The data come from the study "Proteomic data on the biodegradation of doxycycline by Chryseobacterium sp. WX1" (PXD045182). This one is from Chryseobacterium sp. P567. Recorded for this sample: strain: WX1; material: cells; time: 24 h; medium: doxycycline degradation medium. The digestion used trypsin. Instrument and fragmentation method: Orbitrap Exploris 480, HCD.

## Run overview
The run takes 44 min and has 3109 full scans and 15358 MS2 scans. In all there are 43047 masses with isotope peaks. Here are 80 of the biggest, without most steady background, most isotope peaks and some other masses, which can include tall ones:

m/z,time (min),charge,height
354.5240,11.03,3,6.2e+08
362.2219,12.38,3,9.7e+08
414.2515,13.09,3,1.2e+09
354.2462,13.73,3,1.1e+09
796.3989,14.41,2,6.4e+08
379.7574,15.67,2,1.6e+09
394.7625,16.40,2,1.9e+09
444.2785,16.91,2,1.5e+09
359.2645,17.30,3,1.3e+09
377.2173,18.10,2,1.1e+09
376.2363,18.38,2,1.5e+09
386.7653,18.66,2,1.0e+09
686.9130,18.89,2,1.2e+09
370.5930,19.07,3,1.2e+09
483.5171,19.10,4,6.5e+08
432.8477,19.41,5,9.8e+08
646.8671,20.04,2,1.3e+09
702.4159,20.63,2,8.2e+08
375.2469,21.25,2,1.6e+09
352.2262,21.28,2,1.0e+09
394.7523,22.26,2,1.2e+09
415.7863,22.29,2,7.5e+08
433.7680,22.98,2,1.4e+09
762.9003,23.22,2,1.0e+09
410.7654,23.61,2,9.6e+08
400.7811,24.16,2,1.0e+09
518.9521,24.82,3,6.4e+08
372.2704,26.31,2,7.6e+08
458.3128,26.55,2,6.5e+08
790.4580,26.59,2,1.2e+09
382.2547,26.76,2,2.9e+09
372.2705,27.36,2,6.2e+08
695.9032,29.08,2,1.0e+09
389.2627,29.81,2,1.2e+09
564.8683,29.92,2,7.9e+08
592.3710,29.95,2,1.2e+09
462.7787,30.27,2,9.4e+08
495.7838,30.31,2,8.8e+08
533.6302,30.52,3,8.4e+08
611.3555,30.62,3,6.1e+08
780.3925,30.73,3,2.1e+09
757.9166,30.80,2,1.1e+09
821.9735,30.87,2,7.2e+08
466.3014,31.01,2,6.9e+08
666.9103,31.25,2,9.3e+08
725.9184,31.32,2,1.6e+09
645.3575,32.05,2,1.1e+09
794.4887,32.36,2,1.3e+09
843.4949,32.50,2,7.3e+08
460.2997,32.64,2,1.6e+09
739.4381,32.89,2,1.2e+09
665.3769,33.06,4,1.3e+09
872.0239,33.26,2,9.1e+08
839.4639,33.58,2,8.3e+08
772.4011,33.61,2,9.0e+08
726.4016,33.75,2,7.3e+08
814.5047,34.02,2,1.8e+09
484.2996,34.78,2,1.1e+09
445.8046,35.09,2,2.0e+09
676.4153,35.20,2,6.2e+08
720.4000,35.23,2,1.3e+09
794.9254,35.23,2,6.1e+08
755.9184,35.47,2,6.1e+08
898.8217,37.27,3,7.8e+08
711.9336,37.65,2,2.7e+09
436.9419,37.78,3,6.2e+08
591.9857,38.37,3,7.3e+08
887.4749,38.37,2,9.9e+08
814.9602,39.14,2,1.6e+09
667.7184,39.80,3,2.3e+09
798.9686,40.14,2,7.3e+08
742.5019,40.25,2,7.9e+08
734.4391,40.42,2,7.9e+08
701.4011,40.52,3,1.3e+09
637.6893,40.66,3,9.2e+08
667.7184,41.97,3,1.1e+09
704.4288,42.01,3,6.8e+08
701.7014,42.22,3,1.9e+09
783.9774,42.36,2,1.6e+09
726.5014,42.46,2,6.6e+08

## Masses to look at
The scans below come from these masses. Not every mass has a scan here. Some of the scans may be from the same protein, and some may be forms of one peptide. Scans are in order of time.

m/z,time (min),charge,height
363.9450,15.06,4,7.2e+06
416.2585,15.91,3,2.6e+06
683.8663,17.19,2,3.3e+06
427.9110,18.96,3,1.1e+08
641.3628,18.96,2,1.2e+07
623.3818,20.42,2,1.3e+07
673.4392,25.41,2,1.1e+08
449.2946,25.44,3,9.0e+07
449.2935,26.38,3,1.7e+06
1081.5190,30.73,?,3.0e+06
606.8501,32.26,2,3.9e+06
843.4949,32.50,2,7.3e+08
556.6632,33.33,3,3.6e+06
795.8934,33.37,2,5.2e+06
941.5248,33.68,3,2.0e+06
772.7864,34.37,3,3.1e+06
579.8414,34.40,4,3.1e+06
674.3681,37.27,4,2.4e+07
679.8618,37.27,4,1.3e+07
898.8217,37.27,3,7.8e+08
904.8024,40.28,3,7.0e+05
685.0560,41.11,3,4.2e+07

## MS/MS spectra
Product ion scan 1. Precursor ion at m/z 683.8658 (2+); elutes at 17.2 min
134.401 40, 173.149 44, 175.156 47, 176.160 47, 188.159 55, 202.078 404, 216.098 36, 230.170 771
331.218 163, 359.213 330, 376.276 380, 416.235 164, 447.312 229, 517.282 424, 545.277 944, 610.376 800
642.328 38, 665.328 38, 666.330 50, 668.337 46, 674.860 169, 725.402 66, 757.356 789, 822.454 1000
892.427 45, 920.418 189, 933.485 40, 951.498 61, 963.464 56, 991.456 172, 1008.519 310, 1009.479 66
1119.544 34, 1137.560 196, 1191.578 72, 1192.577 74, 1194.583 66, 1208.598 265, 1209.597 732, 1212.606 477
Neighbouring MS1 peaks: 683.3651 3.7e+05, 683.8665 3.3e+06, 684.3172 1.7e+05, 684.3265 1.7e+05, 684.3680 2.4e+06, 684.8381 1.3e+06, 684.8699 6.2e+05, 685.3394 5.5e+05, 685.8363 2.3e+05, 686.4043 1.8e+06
Sequences that fit:
1) (+229.16)-Q(+0.98)GEPDYAK(+229.16): almost certain, 99%
What each peak is: intact tag 230.17 | a1 331.22 | b1 359.21 | y1 376.28 | b2 416.24 | y2 447.31 | a3 517.28 | b3 545.28 | y3 610.38 | b4 642.33 | p-H2O^2+ 674.86 | y4 725.40 | b5 757.36 | y5 822.45 | a6 892.43 | b6 920.42 | y6-H2O 933.49 | y6 951.50 | a7 963.46 | b7 991.46 | y7 1008.52

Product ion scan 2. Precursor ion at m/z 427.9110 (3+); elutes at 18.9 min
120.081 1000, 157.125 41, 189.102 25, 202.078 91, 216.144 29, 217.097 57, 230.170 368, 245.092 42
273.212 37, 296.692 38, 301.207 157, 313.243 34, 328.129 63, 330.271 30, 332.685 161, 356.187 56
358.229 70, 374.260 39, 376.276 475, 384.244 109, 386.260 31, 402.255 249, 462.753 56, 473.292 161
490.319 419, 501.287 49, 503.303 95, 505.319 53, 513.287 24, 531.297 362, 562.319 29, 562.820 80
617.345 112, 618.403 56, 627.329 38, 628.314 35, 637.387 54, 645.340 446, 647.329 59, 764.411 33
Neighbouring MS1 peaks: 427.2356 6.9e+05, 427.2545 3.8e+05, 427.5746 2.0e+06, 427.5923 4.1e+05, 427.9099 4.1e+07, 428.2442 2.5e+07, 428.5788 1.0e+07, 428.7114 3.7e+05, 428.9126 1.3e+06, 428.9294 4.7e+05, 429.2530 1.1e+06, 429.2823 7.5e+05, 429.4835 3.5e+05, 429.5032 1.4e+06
Sequences that fit:
1) (+229.16)-ATENFNK(+229.16): highly likely, 95%
What each peak is: imm. F 120.08 | intact tag 230.17 | a1 273.21 | b1 301.21 | a2 374.26 | y1 376.28 | b2-H2O 384.24 | b2 402.26 | y2-NH3 473.29 | y2 490.32 | a3 503.30 | b3-H2O 513.29 | b3 531.30 | a4 617.35 | b4-H2O 627.33 | b4-NH3 628.31 | y3 637.39 | b4 645.34

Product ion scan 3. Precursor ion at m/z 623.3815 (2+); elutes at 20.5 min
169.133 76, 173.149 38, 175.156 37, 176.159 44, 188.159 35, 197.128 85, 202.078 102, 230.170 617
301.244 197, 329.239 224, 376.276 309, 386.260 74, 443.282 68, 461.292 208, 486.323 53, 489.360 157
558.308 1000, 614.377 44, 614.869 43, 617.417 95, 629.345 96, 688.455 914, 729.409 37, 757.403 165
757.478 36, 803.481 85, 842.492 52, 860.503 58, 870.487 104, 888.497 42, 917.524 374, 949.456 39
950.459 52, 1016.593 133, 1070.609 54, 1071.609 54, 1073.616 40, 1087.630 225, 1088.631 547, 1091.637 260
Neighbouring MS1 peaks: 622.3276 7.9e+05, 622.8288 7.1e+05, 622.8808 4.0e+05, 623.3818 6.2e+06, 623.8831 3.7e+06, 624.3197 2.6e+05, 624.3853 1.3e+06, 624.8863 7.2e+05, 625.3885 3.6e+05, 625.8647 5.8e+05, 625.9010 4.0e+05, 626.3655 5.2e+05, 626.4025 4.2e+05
Sequences that fit:
1) (+229.16)-VGGN(+0.98)AQIK(+229.16): almost certain, 99%
What each peak is: intact tag 230.17 | a1 301.24 | b1 329.24 | y1 376.28 | b2 386.26 | b3 443.28 | y2 489.36 | b4 558.31 | p-H2O^2+ 614.38 | p-NH3^2+ 614.87 | y3 617.42 | b5 629.35 | y4 688.46 | a6 729.41 | b6 757.40 | y5 803.48 | a7 842.49 | y6 860.50 | b7 870.49 | y7 917.52

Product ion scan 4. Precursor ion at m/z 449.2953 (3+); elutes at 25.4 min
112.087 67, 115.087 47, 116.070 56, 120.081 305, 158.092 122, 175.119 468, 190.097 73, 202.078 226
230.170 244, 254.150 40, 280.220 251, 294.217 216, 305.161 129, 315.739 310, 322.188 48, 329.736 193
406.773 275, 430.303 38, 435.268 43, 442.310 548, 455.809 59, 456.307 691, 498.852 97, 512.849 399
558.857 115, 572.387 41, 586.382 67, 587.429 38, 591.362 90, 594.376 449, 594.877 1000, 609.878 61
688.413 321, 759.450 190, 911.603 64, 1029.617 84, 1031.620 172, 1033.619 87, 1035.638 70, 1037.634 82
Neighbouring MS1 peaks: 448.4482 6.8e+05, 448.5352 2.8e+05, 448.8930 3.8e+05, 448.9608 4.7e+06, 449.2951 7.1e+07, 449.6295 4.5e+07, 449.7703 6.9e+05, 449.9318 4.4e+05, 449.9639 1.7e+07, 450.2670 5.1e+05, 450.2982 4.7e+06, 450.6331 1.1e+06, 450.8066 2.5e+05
Sequences that fit:
1) (+229.16)-K(+229.16)APGVIFR: almost certain, 99%
What each peak is: imm. R-NH3 112.09 | imm. F 120.08 | y1-NH3 158.09 | y1 175.12 | intact tag 230.17 | internal PGV 254.15 | b1^2+ 294.22 | y2-NH3 305.16 | y2 322.19 | b2^2+ 329.74 | b4^2+ 406.77 | y3 435.27 | b5^2+ 456.31 | b6^2+ 512.85 | b7^2+ 586.38 | b1 587.43 | y5 591.36 | y6 688.41 | y7 759.45 | b5 911.60

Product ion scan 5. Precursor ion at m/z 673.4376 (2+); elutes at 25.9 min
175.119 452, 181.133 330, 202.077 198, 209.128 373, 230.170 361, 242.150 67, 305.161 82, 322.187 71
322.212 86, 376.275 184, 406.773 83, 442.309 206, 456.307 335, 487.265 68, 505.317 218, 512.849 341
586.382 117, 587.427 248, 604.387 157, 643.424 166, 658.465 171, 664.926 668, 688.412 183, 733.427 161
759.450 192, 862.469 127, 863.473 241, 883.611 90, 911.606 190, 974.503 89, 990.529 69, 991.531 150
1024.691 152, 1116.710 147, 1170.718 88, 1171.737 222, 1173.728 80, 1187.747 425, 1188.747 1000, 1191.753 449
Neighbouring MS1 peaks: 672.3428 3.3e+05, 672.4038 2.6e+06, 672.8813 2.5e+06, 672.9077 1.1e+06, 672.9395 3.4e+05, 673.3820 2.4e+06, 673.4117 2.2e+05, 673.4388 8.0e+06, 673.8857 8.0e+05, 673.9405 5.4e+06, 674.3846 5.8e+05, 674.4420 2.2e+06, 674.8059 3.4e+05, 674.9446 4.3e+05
Same neutral mass as scan 4, in a different charge state. The peaks in common include scan 4's b5, b5^2+, b6^2+, b7^2+, y1, y2, y6 and y7.
Sequences that fit:
1) (+229.16)-K(+229.16)APGVIFR: almost certain, 99%
What each peak is: y1 175.12 | intact tag 230.17 | y2-NH3 305.16 | y2 322.19 | b4^2+ 406.77 | b5^2+ 456.31 | b6^2+ 512.85 | b7^2+ 586.38 | b1 587.43 | b2 658.47 | p-NH3^2+ 664.93 | y6 688.41 | y7 759.45 | a5 883.61 | b5 911.61 | b6 1024.69

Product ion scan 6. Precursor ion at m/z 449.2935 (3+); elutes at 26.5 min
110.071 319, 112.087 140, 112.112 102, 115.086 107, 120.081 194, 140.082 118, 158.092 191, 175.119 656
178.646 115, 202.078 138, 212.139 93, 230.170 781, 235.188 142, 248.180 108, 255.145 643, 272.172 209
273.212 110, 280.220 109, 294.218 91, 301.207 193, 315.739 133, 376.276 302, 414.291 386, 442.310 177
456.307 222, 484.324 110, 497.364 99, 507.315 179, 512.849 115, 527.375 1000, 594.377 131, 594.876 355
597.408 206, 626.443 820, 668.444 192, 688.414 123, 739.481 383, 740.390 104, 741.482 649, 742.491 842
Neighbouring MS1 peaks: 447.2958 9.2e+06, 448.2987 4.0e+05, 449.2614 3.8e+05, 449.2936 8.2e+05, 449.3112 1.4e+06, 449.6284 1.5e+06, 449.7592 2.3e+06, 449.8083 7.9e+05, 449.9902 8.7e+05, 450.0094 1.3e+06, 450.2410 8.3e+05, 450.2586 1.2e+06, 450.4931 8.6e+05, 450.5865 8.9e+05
The same neutral mass as scan 5, in a different charge state. Recurring here: scan 5's b5^2+, b6^2+, y1 and y6.
Sequences that fit:
1) (+229.16)-K(+229.16)APGVIFR: highly likely, 90%
What each peak is: imm. R-NH3 112.09 | imm. F 120.08 | y1-NH3 158.09 | y1 175.12 | intact tag 230.17 | b1^2+ 294.22 | b5^2+ 456.31 | b6^2+ 512.85 | y6 688.41

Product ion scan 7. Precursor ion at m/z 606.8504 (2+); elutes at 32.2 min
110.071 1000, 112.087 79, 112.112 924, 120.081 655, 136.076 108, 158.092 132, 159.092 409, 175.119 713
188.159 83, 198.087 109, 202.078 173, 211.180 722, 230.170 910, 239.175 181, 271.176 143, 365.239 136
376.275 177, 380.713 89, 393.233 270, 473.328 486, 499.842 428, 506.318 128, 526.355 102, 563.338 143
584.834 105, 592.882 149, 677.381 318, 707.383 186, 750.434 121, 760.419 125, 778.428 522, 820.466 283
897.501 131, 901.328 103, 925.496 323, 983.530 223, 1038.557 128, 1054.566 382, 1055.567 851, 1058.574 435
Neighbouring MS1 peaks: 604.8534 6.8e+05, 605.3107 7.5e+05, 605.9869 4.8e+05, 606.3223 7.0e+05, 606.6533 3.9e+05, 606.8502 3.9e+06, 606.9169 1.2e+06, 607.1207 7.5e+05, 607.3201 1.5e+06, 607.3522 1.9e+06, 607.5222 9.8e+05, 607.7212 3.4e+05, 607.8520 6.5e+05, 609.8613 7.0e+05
Sequences that fit:
1) (+229.16)-YLGNTFLR: almost certain, 99%
What each peak is: imm. R-NH3 112.09 | imm. F 120.08 | imm. Y 136.08 | y1-NH3 158.09 | y1 175.12 | intact tag 230.17 | y2-NH3 271.18 | a1 365.24 | b1 393.23 | b2 506.32 | b3 563.34 | b4 677.38 | y6 707.38 | a5 750.43 | b5-H2O 760.42 | b5 778.43 | y7 820.47 | a6 897.50 | b6 925.50

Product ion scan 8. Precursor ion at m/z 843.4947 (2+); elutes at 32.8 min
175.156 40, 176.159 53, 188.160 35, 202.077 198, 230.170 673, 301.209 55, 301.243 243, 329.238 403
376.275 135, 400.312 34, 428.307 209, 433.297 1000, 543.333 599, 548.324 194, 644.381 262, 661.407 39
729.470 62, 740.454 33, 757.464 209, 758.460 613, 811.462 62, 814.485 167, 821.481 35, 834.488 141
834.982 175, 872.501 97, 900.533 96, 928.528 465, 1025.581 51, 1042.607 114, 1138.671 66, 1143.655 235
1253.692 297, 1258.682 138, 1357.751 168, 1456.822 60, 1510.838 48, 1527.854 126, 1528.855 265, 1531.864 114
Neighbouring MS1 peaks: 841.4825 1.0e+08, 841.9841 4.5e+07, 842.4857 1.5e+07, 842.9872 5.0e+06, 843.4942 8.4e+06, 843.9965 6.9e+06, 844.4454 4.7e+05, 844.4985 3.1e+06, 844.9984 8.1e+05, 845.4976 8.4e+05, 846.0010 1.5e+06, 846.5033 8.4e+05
Sequences that fit:
1) (+229.16)-VVDTLGNPIDGK(+229.16): almost certain, 99%
What each peak is: intact tag 230.17 | a1 301.24 | b1 329.24 | y1 376.28 | a2 400.31 | b2 428.31 | y2 433.30 | b3 543.33 | y3 548.32 | b4 644.38 | y4 661.41 | a5 729.47 | y5-H2O 740.45 | b5 757.46 | y5 758.46 | b6 814.49 | p-H2O^2+ 834.49 | p-NH3^2+ 834.98 | y6 872.50 | a7 900.53 | b7 928.53 | b8 1025.58 | y8 1042.61 | b9 1138.67 | y9 1143.66 | b10 1253.69 | y10 1258.68 | y11 1357.75

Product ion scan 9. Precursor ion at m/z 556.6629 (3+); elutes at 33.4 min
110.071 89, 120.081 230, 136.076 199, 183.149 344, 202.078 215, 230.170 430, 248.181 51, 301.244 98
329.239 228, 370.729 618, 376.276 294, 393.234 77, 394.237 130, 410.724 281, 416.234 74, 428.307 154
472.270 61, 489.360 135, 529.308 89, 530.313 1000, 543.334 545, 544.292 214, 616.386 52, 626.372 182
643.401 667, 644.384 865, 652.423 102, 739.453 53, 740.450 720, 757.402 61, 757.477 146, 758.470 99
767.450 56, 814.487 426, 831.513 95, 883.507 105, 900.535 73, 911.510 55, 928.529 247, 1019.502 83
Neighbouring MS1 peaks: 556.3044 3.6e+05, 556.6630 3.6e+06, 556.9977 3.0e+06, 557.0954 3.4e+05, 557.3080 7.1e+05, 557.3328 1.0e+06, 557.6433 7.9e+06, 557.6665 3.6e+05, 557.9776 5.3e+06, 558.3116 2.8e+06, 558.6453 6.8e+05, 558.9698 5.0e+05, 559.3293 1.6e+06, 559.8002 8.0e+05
Relative to scan 8, the neutral mass is about 18.01 Da lighter. The peaks in common include scan 8's b1, b2, b3, b4, b6, b7 and y1. Moved by the same mass: scan 8's y3 to 530.31, y4 to 643.40, y5 to 740.45.
Sequences that fit:
1) (+229.16)-VVDTLGNPID(-18.01)GK(+229.16): highly likely, 90%
What each peak is: intact tag 230.17 | a1 301.24 | b1 329.24 | y5^2+ 370.73 | y1 376.28 | b2 428.31 | y3 530.31 | b3 543.33 | a4 616.39 | b4-H2O 626.37 | y4 643.40 | b4 644.38 | b5-H2O 739.45 | y5 740.45 | b6 814.49 | a7 900.54 | y7 911.51 | b7 928.53

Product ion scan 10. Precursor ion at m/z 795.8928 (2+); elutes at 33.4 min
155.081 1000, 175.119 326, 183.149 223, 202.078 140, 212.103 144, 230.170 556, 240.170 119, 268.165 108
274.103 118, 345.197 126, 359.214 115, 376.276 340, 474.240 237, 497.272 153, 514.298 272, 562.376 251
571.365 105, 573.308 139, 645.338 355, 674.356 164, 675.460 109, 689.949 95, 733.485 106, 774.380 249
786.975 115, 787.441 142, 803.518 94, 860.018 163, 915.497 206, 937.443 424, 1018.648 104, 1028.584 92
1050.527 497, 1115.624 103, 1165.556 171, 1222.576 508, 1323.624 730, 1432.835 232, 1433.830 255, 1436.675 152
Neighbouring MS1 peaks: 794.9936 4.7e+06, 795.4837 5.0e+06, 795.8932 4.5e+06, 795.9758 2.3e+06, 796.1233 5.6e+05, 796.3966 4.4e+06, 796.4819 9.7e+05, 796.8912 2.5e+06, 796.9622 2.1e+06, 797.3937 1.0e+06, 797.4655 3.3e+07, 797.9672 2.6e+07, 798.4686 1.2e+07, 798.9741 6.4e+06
Sequences that fit:
1) GPITGDLYEMPLER: almost certain, 99%
What each peak is: b2 155.08 | y1 175.12 | a3 240.17 | b3 268.17 | internal TGD 274.10 | y4-NH3 497.27 | y4 514.30 | y5 645.34 | y6 774.38 | y7 937.44 | y8 1050.53 | y9 1165.56 | y10 1222.58 | y11 1323.62

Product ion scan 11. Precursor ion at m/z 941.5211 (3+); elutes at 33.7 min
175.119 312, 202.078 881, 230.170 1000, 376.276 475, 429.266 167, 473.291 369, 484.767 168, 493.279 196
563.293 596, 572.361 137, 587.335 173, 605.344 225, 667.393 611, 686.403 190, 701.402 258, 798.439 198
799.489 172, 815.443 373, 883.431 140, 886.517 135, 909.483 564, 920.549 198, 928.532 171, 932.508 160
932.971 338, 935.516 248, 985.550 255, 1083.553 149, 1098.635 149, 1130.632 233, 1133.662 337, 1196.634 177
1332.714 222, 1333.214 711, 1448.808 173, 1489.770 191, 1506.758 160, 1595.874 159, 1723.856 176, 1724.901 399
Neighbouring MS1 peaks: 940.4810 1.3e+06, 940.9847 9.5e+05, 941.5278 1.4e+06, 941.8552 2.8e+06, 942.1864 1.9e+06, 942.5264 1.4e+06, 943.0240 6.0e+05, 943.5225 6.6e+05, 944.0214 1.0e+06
Sequences that fit:
1) K(+229.16)DVENLGLEFDTVNVK(+229.16)PGYAR: almost certain, 99%
What each peak is: y1 175.12 | intact tag 230.17 | b2 473.29 | b7-NH3^2+ 484.77 | b7^2+ 493.28 | y5 563.29 | b3 572.36 | y10^2+ 667.39 | b4 701.40 | y12^2+ 798.44 | b5 815.44 | y6 920.55 | b6 928.53 | p-H2O^3+ 935.52 | b7 985.55 | b8 1098.64 | b16^2+ 1130.63 | y8 1133.66 | y11 1448.81 | b11 1489.77 | y12 1595.87 | y13 1724.90

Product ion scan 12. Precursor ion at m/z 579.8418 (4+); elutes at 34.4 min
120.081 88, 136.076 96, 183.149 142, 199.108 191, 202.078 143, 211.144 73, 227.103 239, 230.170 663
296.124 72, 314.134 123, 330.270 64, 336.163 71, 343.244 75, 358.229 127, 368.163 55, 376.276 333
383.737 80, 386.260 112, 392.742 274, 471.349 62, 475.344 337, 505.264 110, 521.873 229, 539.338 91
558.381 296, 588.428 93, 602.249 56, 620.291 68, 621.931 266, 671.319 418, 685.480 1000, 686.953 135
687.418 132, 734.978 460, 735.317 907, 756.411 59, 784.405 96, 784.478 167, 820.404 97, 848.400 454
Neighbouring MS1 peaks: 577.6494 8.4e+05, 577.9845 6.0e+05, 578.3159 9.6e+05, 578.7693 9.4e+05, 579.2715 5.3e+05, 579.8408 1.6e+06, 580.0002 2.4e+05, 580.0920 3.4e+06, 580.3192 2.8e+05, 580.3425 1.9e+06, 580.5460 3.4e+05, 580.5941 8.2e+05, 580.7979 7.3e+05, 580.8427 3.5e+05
Sequences that fit:
1) (+229.16)-QM(+15.99)N(+0.98)DLPESLK(+229.16)PIVK(+229.16): almost certain, 99%
What each peak is: internal LP-CO 183.15 | internal PE-CO 199.11 | internal LP 211.14 | internal PE 227.10 | intact tag 230.17 | internal PES-H2O 296.12 | internal PES 314.13 | y4^2+ 343.24 | b1 358.23 | y1 376.28 | internal LK(+229.16) 471.35 | y2 475.34 | b2 505.26 | y5^2+ 521.87 | internal SLK(+229.16) 558.38 | y3 588.43 | b3 620.29 | y7^2+ 621.93 | b4-CH4SO 671.32 | y4 685.48 | y9^2+ 734.98 | b4 735.32 | b5-CH4SO 784.41 | internal PESLK(+229.16) 784.48 | a5 820.40 | b5 848.40

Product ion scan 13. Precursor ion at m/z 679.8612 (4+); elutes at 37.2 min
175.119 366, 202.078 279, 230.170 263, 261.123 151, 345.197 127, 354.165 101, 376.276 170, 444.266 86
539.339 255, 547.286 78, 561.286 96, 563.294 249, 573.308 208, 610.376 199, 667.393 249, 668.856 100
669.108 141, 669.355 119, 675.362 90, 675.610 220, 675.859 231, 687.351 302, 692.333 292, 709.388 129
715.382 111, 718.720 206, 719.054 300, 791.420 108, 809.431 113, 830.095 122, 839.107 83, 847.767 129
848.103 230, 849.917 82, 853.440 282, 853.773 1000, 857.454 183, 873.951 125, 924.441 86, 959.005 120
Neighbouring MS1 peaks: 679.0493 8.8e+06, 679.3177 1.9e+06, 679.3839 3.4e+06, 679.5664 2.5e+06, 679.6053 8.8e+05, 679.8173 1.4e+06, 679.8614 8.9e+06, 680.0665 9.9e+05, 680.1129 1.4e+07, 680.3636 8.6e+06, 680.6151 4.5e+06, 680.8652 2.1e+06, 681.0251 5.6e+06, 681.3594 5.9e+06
Relative to scan 11, this peptide measures about 106.13 Da lighter. Shared peaks include that scan's y1, y5 and y10^2+.
Sequences that fit:
1) (+229.16)-DVENLGLEFDTVNVK(+229.16)PGYAR with a sodium ion in place of a proton (+21.982 Da); the site is not settled: highly likely, 90%
What each peak is: y1 175.12 | intact tag 230.17 | b1 345.20 | b2 444.27 | y5 563.29 | b3 573.31 | y10^2+ 667.39 | p-H2O^4+ 675.36 | p-NH3^4+ 675.61 | p-NH3^4+ iso1 675.86 | b4 687.35 | y17^3+ 715.38 | y19^3+ 791.42 | y12^2+ 809.43 | b6 857.45 | y13^2+ 873.95 | y15^2+ 959.01

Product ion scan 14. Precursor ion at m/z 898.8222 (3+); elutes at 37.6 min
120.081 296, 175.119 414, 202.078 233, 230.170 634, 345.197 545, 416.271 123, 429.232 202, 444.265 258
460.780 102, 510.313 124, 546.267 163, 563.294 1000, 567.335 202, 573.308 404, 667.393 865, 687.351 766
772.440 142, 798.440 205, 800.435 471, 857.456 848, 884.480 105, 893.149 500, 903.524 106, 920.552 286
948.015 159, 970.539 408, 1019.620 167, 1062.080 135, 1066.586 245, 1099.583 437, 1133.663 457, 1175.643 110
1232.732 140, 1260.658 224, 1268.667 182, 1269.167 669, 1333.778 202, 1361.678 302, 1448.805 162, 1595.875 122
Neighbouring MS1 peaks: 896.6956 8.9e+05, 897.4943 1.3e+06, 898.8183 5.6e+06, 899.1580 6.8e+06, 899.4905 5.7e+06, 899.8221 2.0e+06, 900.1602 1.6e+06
Relative to scan 13, this peptide measures about 21.97 Da lighter. The peaks in common include scan 13's b1, b2, b3, b4, b6, y1, y5 and y10^2+. Shifted by that mass, divided by the ion's charge: scan 13's y12^2+ to 798.44, y15^2+ to 948.02.
Sequences that fit:
1) (+229.16)-DVENLGLEFDTVNVK(+229.16)PGYAR: almost certain, 99%
What each peak is: imm. F 120.08 | y1 175.12 | intact tag 230.17 | b1 345.20 | a2 416.27 | b2 444.27 | y6^2+ 460.78 | y7^2+ 510.31 | y5-NH3 546.27 | y5 563.29 | y8^2+ 567.34 | b3 573.31 | y10^2+ 667.39 | b4 687.35 | a5 772.44 | y12^2+ 798.44 | b5 800.44 | b6 857.46 | p-NH3^3+ 893.15 | y6-NH3 903.52 | y6 920.55 | y15^2+ 948.02 | b7 970.54 | y7 1019.62 | b15^2+ 1066.59 | b8 1099.58 | y8 1133.66 | y19^2+ 1175.64 | y9 1232.73 | y10 1333.78 | b10 1361.68 | y11 1448.81 | y12 1595.88

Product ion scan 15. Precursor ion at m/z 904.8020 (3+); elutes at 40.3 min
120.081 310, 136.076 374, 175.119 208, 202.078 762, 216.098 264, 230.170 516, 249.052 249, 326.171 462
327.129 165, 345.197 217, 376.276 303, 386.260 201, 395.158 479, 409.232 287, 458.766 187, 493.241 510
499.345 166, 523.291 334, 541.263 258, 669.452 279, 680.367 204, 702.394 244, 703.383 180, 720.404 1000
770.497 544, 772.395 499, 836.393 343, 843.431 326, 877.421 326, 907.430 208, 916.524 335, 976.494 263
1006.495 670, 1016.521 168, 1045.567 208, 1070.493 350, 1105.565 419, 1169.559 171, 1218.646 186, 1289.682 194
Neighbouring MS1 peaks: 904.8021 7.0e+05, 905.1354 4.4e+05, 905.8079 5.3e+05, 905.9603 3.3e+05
Sequences that fit:
1) QPVNAPLPVESQVAIVYAGTENLM(+15.99)R: highly likely, 90%
What each peak is: imm. Y 136.08 | y1 175.12 | internal PVE 326.17 | b5-NH3 493.24 | internal PVESQ 541.26 | b7-H2O 702.39 | b7-NH3 703.38 | b7 720.40 | y7-CH4SO 772.40 | y7 836.39 | y8-CH4SO 843.43 | y8 907.43 | b9 916.52 | y9-CH4SO 1006.50 | b10 1045.57 | y9 1070.49 | y10-CH4SO 1105.57 | y10 1169.56 | y11-CH4SO 1218.65 | y12-CH4SO 1289.68

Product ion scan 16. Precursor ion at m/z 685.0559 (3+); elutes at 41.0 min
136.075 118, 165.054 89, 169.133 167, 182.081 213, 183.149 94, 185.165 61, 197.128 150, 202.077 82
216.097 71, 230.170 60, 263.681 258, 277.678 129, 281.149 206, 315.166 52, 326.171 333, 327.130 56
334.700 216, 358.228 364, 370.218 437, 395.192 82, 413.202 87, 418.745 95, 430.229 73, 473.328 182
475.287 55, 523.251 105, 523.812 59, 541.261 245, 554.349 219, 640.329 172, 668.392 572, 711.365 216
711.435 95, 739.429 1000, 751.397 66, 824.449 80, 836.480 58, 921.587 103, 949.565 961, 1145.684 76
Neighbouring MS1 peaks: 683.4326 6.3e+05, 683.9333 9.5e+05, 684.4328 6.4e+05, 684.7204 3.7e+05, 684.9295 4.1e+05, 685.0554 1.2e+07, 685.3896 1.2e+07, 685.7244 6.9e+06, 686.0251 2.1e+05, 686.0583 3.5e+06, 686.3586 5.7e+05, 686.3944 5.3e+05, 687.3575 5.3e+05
Sequences that fit:
1) (+229.16)-QPVNAPLPVESQVAIVY: almost certain, 99%
What each peak is: imm. Y 136.08 | internal PV-CO 169.13 | y1 182.08 | internal PV 197.13 | internal SQ 216.10 | intact tag 230.17 | y2 281.15 | internal SQV 315.17 | internal PVE 326.17 | b1 358.23 | internal PVES 413.20 | internal PVESQ 541.26 | b3 554.35 | internal PVESQV 640.33 | b4 668.39 | a5 711.44 | b5 739.43 | b6 836.48 | b7 949.57 | b9 1145.68

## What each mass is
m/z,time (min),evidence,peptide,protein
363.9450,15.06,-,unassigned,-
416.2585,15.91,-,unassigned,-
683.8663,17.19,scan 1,(+229.16)-Q(+0.98)GEPDYAK(+229.16),Tetratricopeptide repeat protein (A0A411DI06)
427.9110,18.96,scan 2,(+229.16)-ATENFNK(+229.16),Tetratricopeptide repeat protein (A0A411DI06)
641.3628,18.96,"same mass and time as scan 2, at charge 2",(+229.16)-ATENFNK(+229.16),Tetratricopeptide repeat protein (A0A411DI06)
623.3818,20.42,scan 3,(+229.16)-VGGN(+0.98)AQIK(+229.16),atpA
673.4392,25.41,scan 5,(+229.16)-K(+229.16)APGVIFR,atpA
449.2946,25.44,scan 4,(+229.16)-K(+229.16)APGVIFR,atpA
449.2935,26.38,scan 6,(+229.16)-K(+229.16)APGVIFR,atpA
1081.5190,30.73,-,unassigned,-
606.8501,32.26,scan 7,(+229.16)-YLGNTFLR,Tetratricopeptide repeat protein (A0A411DI06)
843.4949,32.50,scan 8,(+229.16)-VVDTLGNPIDGK(+229.16),atpA
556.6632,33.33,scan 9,(+229.16)-VVDTLGNPID(-18.01)GK(+229.16),atpA
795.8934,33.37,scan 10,GPITGDLYEMPLER,atpA
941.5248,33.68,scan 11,K(+229.16)DVENLGLEFDTVNVK(+229.16)PGYAR,rplI
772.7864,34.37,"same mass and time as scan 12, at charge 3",(+229.16)-QM(+15.99)N(+0.98)DLPESLK(+229.16)PIVK(+229.16),atpA
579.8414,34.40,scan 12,(+229.16)-QM(+15.99)N(+0.98)DLPESLK(+229.16)PIVK(+229.16),atpA
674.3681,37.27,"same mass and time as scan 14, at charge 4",(+229.16)-DVENLGLEFDTVNVK(+229.16)PGYAR,rplI
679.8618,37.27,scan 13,"(+229.16)-DVENLGLEFDTVNVK(+229.16)PGYAR plus a sodium ion in place of a proton (+21.982 Da), site not determined",rplI
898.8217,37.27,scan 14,(+229.16)-DVENLGLEFDTVNVK(+229.16)PGYAR,rplI
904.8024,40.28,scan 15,QPVNAPLPVESQVAIVYAGTENLM(+15.99)R,atpA
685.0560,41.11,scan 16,(+229.16)-QPVNAPLPVESQVAIVY,atpA

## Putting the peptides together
- Scans 1, 2 and 7: 3 peptides of Tetratricopeptide repeat protein (EU348_01945, A0A411DI06, Chryseobacterium indologenes). These scans cover residues 64-86 of its 550 residues.
- Scans 3, 4, 5, 6, 8, 9, 10, 12, 15 and 16: 7 peptides of ATP synthase subunit alpha (atpA, A0A411DI82, Chryseobacterium indologenes). These scans cover residues 108-141, 320-333, 391-398 and 447-471 of its 525 residues.
- Scans 11, 13 and 14: 2 peptides of Large ribosomal subunit protein bL9 (rplI, A0A411DL22, Chryseobacterium indologenes). These scans cover residues 7-27 of its 165 residues.